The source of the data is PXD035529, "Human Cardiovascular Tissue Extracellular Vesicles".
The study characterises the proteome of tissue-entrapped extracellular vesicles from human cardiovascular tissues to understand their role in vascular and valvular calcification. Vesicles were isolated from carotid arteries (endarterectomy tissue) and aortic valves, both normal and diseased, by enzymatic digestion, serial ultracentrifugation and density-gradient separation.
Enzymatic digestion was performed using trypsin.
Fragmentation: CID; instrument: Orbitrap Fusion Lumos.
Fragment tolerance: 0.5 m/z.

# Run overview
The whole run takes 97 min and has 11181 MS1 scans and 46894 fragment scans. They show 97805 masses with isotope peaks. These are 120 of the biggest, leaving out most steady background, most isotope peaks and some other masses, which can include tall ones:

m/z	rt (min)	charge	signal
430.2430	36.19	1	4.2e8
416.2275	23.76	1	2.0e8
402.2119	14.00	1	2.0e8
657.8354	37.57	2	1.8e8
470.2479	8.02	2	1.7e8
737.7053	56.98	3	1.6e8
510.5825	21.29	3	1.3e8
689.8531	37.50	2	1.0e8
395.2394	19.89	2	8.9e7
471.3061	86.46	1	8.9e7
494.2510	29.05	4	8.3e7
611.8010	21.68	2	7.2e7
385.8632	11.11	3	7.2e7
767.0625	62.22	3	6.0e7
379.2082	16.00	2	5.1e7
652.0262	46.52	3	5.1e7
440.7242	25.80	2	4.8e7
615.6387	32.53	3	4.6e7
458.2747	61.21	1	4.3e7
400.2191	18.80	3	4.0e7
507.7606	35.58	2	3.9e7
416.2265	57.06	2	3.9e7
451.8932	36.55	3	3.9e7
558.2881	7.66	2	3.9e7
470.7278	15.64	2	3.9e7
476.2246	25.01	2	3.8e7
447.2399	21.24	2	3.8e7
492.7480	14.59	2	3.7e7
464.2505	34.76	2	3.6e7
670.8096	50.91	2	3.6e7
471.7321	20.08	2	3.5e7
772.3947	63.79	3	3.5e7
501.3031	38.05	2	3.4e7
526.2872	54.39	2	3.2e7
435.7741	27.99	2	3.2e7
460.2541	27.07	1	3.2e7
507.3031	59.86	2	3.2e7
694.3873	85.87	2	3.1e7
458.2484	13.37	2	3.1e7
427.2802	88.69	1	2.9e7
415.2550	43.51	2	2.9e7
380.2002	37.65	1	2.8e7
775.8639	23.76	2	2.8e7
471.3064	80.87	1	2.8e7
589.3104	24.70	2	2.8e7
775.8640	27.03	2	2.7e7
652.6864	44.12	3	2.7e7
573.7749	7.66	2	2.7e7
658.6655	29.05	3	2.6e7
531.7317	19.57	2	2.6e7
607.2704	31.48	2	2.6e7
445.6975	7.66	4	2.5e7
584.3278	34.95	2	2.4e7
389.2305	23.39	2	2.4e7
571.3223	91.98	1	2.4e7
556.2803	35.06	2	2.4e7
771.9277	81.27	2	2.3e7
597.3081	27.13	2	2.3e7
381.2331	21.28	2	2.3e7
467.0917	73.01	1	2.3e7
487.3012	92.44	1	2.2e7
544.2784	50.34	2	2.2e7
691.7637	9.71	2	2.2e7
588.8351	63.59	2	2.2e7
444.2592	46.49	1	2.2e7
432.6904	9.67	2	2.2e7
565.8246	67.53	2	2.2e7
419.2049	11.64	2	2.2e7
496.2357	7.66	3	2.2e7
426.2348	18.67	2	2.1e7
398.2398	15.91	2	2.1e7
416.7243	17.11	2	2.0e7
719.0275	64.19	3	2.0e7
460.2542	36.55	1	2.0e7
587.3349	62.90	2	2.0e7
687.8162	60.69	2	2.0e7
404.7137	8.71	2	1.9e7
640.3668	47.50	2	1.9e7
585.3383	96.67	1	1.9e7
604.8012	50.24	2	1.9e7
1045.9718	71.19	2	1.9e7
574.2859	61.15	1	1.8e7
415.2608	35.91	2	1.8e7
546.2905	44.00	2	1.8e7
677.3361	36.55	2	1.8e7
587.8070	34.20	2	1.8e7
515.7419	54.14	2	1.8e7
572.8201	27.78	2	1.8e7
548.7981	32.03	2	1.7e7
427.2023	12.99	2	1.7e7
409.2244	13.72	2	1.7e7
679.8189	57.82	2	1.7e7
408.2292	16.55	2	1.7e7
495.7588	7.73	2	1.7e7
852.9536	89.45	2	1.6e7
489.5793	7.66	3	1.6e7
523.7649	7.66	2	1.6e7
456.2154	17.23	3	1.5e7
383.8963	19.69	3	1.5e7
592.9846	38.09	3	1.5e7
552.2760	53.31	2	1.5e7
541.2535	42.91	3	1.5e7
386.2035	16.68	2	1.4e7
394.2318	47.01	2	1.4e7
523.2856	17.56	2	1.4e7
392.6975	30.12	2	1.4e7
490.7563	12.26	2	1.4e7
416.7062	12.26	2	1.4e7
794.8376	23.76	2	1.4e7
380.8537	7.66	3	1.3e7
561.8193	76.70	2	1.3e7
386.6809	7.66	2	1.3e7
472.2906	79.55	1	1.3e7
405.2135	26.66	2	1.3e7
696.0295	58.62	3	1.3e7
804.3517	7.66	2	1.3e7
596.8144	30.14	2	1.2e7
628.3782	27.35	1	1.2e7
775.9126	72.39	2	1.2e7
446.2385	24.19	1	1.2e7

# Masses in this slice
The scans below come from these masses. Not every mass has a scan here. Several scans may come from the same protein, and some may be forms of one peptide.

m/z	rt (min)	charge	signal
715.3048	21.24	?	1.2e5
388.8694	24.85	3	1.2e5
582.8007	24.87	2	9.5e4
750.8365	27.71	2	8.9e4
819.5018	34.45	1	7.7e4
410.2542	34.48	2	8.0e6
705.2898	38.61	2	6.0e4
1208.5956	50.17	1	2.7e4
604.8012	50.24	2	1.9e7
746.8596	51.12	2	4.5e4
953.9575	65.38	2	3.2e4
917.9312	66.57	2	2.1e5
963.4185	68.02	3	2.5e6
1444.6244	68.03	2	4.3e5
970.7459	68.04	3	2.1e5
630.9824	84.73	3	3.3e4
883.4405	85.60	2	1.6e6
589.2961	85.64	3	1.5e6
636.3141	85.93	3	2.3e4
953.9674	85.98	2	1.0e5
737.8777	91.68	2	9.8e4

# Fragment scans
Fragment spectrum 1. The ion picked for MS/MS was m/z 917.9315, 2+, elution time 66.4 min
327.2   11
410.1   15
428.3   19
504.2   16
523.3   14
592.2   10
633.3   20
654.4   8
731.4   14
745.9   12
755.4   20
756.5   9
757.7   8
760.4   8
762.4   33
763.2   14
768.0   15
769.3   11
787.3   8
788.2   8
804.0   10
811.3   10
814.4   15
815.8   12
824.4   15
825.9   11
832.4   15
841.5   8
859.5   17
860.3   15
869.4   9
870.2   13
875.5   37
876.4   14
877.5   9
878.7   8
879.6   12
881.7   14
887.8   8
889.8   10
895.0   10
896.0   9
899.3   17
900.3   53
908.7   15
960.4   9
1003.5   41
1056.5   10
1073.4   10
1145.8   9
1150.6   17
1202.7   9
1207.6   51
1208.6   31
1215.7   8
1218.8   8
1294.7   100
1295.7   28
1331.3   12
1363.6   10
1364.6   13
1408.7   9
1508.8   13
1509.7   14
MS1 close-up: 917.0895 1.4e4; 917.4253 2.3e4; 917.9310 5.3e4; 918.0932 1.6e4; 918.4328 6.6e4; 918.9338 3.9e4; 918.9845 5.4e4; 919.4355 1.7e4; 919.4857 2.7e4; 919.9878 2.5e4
Interpreted peaks: 504.2: y4, 633.3: y5 +E, 762.4: y6 +E, 875.5: y7 +I, 1003.5: y8 +Q, 1150.6: y9 +F, 1207.6: y10 +G, 1294.7: y11 +S, 1508.8: y13 +TI, 327.2: b2 +YM(+31.99), 832.4: b7, 960.4: b8 +Q, 1073.4: b9 +I, 1202.7: b10 +E, 410.1: b3-H2O, 523.3: b4-H2O, 814.4: b7-H2O, 1056.5: b9-NH3, 763.2: y6 13C, 876.4: y7 13C, 1208.6: y10 13C, 1295.7: y11 13C, 1509.7: y13 13C
ID: YM(+31.99)TISGFQIEETIDR
Probability correct: 0.90
From: Annexin A5 (ANXA5, P08758)

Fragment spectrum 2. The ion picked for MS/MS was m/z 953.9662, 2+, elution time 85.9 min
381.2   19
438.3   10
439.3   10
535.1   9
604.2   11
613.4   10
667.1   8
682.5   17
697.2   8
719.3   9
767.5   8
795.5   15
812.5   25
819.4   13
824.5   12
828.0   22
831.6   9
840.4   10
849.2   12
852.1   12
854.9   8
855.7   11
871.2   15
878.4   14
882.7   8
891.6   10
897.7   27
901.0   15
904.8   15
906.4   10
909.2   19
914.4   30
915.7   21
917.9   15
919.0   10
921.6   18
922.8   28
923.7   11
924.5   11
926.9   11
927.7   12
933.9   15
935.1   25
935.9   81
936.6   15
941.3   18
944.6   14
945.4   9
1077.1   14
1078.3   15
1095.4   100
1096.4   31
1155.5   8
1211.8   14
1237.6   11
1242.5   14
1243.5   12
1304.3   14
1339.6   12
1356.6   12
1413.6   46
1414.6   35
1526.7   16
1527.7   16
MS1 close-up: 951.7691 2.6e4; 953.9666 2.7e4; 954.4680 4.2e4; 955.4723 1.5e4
Interpreted peaks: 439.3: y3 +EM(+31.99)K, 697.2: y5 +EE, 941.3: y7 +PF, 1095.4: y9 +PG, 1242.5: y10 +F, 1356.6: y11 +N, 1413.6: y12 +G, 1526.7: y13 +L, 897.7: y16(2+) +PGL, 381.2: b4, 812.5: b8, 1339.6: b13, 795.5: b8-NH3, 1096.4: y9 13C, 1243.5: y10 13C, 1414.6: y12 13C, 1527.7: y13 13C
ID: LPGLLGNFPGPFEEEM(+31.99)K
Probability correct: 0.85
Close rivals: something unlisted 0.15
From: Acid ceramidase (ASAH1, Q13510)

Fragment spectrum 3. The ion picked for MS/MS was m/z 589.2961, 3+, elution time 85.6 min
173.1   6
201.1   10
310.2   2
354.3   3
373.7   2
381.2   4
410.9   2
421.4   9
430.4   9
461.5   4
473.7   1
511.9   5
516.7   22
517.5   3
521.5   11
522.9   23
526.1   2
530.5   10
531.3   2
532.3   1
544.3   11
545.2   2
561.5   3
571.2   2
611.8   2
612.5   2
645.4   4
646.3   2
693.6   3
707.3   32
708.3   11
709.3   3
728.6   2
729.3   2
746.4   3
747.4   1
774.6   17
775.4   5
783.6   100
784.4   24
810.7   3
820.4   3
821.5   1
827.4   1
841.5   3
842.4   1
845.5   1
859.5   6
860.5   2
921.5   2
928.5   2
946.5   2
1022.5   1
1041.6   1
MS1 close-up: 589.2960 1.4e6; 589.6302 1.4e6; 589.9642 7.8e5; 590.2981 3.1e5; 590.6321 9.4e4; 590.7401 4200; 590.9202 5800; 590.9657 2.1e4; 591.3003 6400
Interpreted peaks: 310.2: y2 +M(+31.99)K, 381.2: y3 +A, 544.3: y4 +Y, 707.3: y5 +Y, 354.3: y5(2+), 820.4: y6 +L, 921.5: y7 +T, 461.5: y7(2+), 561.5: y9(2+) +AE, 783.6: y13(2+), 201.1: b2 +SI, 645.4: b6, 845.5: b8 +AE, 946.5: b9 +T, 530.5: b10(2+) +L, 693.6: b12(2+) +YY, 810.7: b14(2+) +AM(+31.99), 516.7: y8-H2O(2+), 774.6: y13-H2O(2+), 521.5: b10-H2O(2+), 173.1: a2, 545.2: y4 13C, 646.3: b6 13C, 708.3: y5 13C, 821.5: y6 13C
ID: SIPAYLAETLYYAM(+31.99)K
Probability correct: 0.90
From: Annexin A5 (ANXA5, P08758)

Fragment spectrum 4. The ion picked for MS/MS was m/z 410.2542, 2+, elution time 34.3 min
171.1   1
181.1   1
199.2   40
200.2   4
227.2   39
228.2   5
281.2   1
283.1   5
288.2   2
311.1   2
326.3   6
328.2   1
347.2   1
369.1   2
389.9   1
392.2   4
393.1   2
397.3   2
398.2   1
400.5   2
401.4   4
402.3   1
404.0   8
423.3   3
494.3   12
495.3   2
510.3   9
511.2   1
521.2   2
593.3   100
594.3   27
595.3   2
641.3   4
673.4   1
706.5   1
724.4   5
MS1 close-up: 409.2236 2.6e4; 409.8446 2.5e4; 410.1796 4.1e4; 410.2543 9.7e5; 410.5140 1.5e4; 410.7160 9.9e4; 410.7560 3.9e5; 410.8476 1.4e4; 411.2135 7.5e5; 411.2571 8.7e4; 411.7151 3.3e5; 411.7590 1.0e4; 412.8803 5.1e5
Interpreted peaks: 423.3: y3 +LM(+31.99)K, 494.3: y4 +A, 593.3: y5 +V, 227.2: b2 +LI, 326.3: b3 +V, 397.3: b4 +A, 510.3: b5 +L, 673.4: b6 +M(+31.99), 199.2: a2, 401.4: prec-H2O(2+), 495.3: y4 13C, 511.2: b5 13C, 594.3: y5 13C
ID: LIVALM(+31.99)K
Probability correct: 0.90
From: Annexin A5 (ANXA5, P08758) (or a close relative)

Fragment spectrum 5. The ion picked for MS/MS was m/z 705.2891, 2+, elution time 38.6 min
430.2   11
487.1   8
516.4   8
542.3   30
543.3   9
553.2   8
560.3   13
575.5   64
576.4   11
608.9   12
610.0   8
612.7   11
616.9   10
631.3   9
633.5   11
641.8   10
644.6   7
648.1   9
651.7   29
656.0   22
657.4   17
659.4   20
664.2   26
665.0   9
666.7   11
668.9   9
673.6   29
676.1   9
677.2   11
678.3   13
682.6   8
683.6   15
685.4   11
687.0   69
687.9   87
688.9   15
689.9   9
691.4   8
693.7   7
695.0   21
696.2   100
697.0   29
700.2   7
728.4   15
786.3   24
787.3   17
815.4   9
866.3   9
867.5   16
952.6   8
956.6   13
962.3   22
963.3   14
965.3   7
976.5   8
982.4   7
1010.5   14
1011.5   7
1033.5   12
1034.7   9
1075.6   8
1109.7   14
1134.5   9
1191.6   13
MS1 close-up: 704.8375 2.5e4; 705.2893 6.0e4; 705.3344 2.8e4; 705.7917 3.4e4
Interpreted peaks: 553.2: y4, 700.2: y5 +F, 815.4: y6 +D, 962.3: y7 +F, 1033.5: y8 +A, 1134.5: y9 +T, 1191.6: y10 +G, 430.2: b5-H2O, 696.2: prec-H2O(2+), 963.3: y7 13C
ID: M(+15.99)AGTAFDFENM(+31.99)K
Probability correct: 0.70
Close rivals: something unlisted 0.30
From: Rab GDP dissociation inhibitor alpha (GDI1, P31150), if the peptide is right

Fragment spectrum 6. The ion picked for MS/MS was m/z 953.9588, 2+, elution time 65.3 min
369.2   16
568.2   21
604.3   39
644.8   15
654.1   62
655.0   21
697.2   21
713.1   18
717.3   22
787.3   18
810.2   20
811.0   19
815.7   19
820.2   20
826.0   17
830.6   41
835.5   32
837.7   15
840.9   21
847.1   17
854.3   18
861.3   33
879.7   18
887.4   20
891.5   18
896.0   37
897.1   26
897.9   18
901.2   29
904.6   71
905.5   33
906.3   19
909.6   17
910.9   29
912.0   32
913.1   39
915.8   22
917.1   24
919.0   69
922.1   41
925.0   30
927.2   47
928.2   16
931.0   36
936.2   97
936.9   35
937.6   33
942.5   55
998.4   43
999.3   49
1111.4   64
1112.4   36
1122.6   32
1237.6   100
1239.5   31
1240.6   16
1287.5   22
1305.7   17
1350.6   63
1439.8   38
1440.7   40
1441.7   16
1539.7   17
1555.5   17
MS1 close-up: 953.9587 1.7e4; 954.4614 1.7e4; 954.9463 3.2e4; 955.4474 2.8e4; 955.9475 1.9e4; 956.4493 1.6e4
Interpreted peaks: 568.2: y4, 697.2: y5 +E, 810.2: y6 +L, 998.4: y8 +ST, 1111.4: y9 +L, 1239.5: y10 +Q, 1439.8: y12 +SL, 904.6: y16(2+), 369.2: b4, 909.6: b9, 847.1: y15-H2O(2+), 891.5: b9-H2O, 1112.4: y9 13C, 1240.6: y10 13C, 1440.7: y12 13C
ID: VPGDVSLQLSTLEM(+31.99)DDR
Probability correct: 0.85
Close rivals: something unlisted 0.15
From: V-set and immunoglobulin domain-containing protein 4 (VSIG4, Q9Y279)

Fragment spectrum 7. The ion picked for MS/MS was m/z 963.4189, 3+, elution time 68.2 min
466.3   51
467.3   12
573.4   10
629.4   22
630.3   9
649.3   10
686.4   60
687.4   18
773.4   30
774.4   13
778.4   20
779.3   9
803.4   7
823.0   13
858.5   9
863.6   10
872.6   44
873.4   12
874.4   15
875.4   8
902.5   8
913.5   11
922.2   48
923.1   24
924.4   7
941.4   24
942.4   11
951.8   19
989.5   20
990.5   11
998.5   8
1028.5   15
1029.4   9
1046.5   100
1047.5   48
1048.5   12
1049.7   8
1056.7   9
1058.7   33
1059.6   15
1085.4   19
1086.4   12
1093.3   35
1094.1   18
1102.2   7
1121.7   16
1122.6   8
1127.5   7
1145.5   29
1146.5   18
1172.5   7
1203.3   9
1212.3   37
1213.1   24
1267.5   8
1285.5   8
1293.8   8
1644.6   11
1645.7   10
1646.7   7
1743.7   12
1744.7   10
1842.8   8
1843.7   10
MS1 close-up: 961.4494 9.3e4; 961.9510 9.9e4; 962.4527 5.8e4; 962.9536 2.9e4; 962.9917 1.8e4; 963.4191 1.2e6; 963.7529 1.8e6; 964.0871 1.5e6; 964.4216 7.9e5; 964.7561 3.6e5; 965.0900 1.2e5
Interpreted peaks: 466.3: y3 +YQR, 629.4: y4 +Y, 686.4: y5 +G, 773.4: y6 +S, 874.4: y7 +T, 989.5: y8 +D, 1046.5: y9 +G, 1145.5: y10 +V, 573.4: y10(2+), 902.5: y16(2+), 649.3: b5, 778.4: b6 +E, 941.4: b7 +Y, 998.5: b8 +G, 1085.4: b9 +S, 1172.5: b10 +S, 1285.5: b11 +L, 1644.6: b14 +EDD, 823.0: b14(2+), 1743.7: b15 +V, 872.6: b15(2+), 1842.8: b16 +V, 922.2: b16(2+), 1058.7: b19(2+) +GDT, 1102.2: b20(2+) +S, 1212.3: b22(2+) +GY, 1293.8: b23(2+) +Y, 1028.5: y9-H2O, 1127.5: y10-H2O, 1267.5: b11-H2O, 863.6: b15-H2O(2+), 1093.3: b20-H2O(2+), 1121.7: b21-H2O(2+), 1203.3: b22-H2O(2+), 467.3: y3 13C, 630.3: y4 13C, 687.4: y5 13C, 774.4: y6 13C, 779.3: b6 13C, 875.4: y7 13C, 942.4: b7 13C, 990.5: y8 13C, 1047.5: y9 13C, 1086.4: b9 13C, 1146.5: y10 13C, 1645.7: b14 13C, 1744.7: b15 13C, 1843.7: b16 13C
ID: QVYEEEYGSSLEDDVVGDTSGYYQR
Probability correct: 0.99
From: Annexin A5 (ANXA5, P08758)

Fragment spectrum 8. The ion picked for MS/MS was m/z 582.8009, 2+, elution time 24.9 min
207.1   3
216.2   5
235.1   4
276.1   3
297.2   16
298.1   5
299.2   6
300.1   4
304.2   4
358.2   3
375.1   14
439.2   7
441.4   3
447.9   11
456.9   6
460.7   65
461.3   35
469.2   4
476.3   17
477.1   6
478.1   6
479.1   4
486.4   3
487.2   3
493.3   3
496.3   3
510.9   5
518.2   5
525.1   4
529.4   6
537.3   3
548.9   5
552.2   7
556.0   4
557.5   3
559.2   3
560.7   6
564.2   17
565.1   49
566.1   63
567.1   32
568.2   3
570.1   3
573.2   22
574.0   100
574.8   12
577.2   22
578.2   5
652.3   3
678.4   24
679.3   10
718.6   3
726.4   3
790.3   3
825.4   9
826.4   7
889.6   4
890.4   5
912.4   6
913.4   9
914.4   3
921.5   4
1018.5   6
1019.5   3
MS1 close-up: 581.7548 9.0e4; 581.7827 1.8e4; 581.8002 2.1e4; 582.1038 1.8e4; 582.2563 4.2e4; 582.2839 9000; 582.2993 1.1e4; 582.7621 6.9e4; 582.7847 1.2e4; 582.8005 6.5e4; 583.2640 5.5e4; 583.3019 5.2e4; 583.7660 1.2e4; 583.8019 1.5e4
Interpreted peaks: 276.1: y2 +EK, 439.2: y3 +M(+31.99), 552.2: y4 +L, 460.7: y7(2+) +LRV, 358.2: b3 +EDL, 726.4: b6 +RVL, 889.6: b7 +M(+31.99), 790.3: y6-NH3, 496.3: b4-H2O, 574.0: prec-H2O(2+)
ID: EDLRVLM(+31.99)EK
Probability correct: 0.90
From: Protein S100-A10 (S100A10, P60903)

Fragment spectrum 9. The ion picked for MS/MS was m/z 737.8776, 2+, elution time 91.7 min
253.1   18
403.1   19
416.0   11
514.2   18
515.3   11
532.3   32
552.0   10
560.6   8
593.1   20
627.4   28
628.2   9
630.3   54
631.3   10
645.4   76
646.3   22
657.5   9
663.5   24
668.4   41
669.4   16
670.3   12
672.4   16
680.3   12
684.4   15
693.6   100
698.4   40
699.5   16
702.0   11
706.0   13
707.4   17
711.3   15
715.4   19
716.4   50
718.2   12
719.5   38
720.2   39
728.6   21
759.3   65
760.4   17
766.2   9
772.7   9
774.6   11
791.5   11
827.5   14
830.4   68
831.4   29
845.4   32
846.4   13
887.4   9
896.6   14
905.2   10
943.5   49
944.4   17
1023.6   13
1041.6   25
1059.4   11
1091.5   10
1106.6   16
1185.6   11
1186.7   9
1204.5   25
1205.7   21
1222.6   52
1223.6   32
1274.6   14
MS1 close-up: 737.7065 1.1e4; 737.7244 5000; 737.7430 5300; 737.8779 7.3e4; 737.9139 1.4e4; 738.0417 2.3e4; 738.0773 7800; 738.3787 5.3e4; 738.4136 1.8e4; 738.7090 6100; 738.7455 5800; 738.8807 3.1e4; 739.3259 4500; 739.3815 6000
Compared with scan 3, this peptide measures about 291.13 Da lighter. Recurring here: that scan's b6 and b8. Moved by the same mass: that scan's y4 to 253.1 (y2 here), y7 to 630.3 (y5 here).
Interpreted peaks: 253.1: y2 +YA, 630.3: y5 +TLY, 759.3: y6 +E, 830.4: y7 +A, 943.5: y8 +L, 1106.6: y9 +Y, 1274.6: y11 +PA, 532.3: b5, 645.4: b6 +L, 716.4: b7 +A, 845.4: b8 +E, 1059.4: b10 +TL, 1222.6: b11 +Y, 514.2: b5-H2O, 627.4: b6-H2O, 698.4: b7-H2O, 827.5: b8-H2O, 1041.6: b10-H2O, 1204.5: b11-H2O, 628.2: b6-H2O 13C, 631.3: y5 13C, 646.3: b6 13C, 699.5: b7-H2O 13C, 760.4: y6 13C, 831.4: y7 13C, 846.4: b8 13C, 944.4: y8 13C, 1205.7: b11-H2O 13C, 1223.6: b11 13C
ID: SIPAYLAETLYYA
Probability correct: 0.99
From: Annexin A5 (ANXA5, P08758)

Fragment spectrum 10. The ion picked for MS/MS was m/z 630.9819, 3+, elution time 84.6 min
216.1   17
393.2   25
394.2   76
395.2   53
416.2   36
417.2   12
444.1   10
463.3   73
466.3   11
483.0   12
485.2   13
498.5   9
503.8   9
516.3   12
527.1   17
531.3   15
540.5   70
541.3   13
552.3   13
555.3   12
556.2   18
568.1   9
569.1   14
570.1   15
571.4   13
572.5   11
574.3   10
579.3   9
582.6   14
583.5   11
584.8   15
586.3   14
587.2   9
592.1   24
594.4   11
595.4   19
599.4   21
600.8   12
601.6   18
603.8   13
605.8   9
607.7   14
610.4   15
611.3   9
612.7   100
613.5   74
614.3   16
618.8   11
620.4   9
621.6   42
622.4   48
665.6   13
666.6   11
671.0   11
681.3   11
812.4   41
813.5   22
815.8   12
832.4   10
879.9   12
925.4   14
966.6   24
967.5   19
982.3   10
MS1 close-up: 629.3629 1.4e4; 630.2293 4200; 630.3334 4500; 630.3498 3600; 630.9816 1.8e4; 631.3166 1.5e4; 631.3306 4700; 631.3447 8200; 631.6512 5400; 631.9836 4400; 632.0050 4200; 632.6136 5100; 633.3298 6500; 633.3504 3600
Interpreted peaks: no assignments
ID: no peptide assigned

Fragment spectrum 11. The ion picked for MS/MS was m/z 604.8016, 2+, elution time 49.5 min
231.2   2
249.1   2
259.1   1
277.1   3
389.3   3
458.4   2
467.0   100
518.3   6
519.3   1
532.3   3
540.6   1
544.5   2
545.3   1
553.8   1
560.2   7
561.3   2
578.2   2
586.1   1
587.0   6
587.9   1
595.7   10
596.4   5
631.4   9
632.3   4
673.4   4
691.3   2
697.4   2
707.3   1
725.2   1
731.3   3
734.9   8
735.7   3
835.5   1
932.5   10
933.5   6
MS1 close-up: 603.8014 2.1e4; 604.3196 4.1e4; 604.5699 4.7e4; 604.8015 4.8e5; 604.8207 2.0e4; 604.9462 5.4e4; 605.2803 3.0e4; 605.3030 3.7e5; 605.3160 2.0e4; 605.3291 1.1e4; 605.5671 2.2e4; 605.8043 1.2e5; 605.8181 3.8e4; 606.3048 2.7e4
Interpreted peaks: 389.3: y3 +NQK, 518.3: y4 +E, 631.4: y5 +L, 932.5: y8 +PGF, 467.0: y8(2+), 277.1: b2 +EF, 578.2: b5 +PGF, 691.3: b6 +L, 560.2: b5-H2O, 673.4: b6-H2O, 249.1: a2, 595.7: prec-H2O(2+), 519.3: y4 13C, 632.3: y5 13C, 933.5: y8 13C
ID: EFPGFLENQK
Probability correct: 0.99
From: Protein S100-A10 (S100A10, P60903)

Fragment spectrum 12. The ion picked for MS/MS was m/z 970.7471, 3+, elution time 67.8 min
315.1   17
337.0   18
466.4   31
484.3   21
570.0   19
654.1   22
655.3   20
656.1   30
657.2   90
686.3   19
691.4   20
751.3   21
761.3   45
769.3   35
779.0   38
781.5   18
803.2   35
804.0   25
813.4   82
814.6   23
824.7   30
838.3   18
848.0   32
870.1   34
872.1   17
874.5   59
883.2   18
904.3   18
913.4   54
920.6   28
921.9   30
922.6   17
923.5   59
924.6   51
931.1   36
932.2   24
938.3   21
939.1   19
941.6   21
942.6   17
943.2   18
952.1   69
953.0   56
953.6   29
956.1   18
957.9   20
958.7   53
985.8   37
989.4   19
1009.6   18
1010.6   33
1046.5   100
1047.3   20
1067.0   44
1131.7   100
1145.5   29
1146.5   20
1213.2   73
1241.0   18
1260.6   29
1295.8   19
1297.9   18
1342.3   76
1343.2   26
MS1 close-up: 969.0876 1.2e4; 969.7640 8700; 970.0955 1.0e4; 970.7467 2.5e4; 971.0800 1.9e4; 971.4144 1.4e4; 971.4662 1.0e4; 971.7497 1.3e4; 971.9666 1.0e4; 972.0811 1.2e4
Interpreted peaks: no assignments
ID: unidentified

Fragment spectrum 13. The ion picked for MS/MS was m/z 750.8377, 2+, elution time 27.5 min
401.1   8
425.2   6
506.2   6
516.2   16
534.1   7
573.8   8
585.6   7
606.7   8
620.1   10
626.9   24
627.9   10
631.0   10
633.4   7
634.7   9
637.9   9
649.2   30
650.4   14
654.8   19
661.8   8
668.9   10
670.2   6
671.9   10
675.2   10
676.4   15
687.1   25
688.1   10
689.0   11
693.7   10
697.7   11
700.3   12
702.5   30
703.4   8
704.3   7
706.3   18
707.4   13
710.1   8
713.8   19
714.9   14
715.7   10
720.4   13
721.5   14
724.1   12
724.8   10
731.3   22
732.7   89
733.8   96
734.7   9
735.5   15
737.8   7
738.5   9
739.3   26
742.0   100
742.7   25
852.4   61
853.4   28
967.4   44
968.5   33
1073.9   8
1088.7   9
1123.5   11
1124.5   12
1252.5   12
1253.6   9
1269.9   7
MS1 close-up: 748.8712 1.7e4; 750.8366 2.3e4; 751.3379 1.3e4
Interpreted peaks: 425.2: y3 +SM(+31.99)R, 852.4: y7, 967.4: y8 +D, 1123.5: y10 +GV, 1252.5: y11 +E, 700.3: y12(2+) +F, 534.1: b5, 649.2: b6 +D, 516.2: b5-H2O, 506.2: a5, 742.0: prec-H2O(2+), 650.4: b6 13C, 853.4: y7 13C, 968.5: y8 13C, 1253.6: y11 13C
ID: TFEGVDPQTTSM(+31.99)R
Probability correct: 0.85
Close rivals: something unlisted 0.15
From: Rab GDP dissociation inhibitor alpha (GDI1, P31150)

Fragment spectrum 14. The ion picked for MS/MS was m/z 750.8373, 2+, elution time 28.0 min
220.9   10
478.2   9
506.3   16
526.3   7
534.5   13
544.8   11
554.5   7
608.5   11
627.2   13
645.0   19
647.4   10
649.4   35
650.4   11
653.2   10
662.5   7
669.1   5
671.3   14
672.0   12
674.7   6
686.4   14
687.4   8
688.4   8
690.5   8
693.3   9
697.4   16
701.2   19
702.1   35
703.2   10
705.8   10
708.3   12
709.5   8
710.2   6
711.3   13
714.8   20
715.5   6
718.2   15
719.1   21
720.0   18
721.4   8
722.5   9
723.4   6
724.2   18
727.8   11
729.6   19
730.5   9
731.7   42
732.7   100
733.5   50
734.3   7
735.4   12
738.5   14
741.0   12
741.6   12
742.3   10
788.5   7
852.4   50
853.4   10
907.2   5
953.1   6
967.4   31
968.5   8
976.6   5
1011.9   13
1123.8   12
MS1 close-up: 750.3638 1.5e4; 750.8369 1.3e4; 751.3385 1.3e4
Interpreted peaks: 526.3: y4, 627.2: y5 +T, 852.4: y7 +PQ, 967.4: y8 +D, 649.4: b6, 506.3: a5, 650.4: b6 13C, 853.4: y7 13C, 968.5: y8 13C
ID: TFEGVDPQTTSM(+31.99)R
Probability correct: 0.35
Close rivals: something unlisted 0.65
From: Rab GDP dissociation inhibitor alpha (GDI1, P31150), if the peptide is right

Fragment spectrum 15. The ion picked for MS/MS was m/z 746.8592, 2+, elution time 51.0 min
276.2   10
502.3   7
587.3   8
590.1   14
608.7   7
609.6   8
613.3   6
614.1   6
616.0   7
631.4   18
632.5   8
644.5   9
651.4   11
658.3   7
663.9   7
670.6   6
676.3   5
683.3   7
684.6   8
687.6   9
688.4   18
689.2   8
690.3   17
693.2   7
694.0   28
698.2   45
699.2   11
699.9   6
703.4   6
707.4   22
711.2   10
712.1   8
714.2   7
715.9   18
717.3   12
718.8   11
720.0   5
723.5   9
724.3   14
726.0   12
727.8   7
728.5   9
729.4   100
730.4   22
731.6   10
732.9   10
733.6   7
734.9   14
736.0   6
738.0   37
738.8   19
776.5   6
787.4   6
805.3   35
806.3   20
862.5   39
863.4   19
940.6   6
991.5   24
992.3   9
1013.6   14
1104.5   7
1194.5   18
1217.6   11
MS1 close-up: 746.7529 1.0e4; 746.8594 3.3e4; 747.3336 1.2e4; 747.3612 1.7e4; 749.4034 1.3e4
Interpreted peaks: 805.3: y7, 862.5: y8 +G, 991.5: y9 +E, 1104.5: y10 +L, 1217.6: y11 +L, 276.2: b2 +FQ, 502.3: b4 +LL, 631.4: b5 +E, 688.4: b6 +G, 690.3: y6-H2O, 787.4: y7-H2O, 613.3: b5-H2O, 738.0: prec-H2O(2+), 632.5: b5 13C, 689.2: b6 13C, 806.3: y7 13C, 863.4: y8 13C, 992.3: y9 13C
ID: FQLLEGPPESM(+31.99)GR
Probability correct: 0.35
Close rivals: something unlisted 0.65
From: Rab GDP dissociation inhibitor alpha (GDI1, P31150), if the peptide is right

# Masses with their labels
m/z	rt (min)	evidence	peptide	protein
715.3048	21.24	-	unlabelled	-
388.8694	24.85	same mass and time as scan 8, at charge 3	EDLRVLM(+31.99)EK	S100A10
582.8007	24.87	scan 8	EDLRVLM(+31.99)EK	S100A10
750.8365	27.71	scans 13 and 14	TFEGVDPQTTSM(+31.99)R	GDI1
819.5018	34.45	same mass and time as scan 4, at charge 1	LIVALM(+31.99)K	ANXA5 (or a close relative)
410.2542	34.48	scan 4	LIVALM(+31.99)K	ANXA5 (or a close relative)
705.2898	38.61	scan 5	M(+15.99)AGTAFDFENM(+31.99)K (uncertain)	GDI1, if the peptide is right
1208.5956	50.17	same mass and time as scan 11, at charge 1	EFPGFLENQK	S100A10
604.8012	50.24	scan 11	EFPGFLENQK	S100A10
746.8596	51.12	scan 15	FQLLEGPPESM(+31.99)GR (only a guess)	GDI1, if the peptide is right
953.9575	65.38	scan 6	VPGDVSLQLSTLEM(+31.99)DDR	VSIG4
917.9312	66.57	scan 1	YM(+31.99)TISGFQIEETIDR	ANXA5
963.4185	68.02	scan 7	QVYEEEYGSSLEDDVVGDTSGYYQR	ANXA5
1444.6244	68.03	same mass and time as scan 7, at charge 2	QVYEEEYGSSLEDDVVGDTSGYYQR	ANXA5
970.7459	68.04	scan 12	unlabelled	-
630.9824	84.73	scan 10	unlabelled	-
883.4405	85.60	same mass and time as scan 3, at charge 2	SIPAYLAETLYYAM(+31.99)K	ANXA5
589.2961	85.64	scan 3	SIPAYLAETLYYAM(+31.99)K	ANXA5
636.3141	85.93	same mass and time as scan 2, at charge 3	LPGLLGNFPGPFEEEM(+31.99)K	ASAH1
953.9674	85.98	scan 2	LPGLLGNFPGPFEEEM(+31.99)K	ASAH1
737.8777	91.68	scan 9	SIPAYLAETLYYA	ANXA5

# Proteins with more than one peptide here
- Scans 1, 3, 4, 7 and 9: 5 peptides of Annexin A5 (ANXA5, P08758). These scans cover residues 80-86, 127-151, 213-227 and 246-260 of its 320 residues. 1 of the peptides could also come from a close relative.
- Scans 8 and 11: 2 peptides of Protein S100-A10 (S100A10, P60903). These scans cover residues 29-47 of its 97 residues.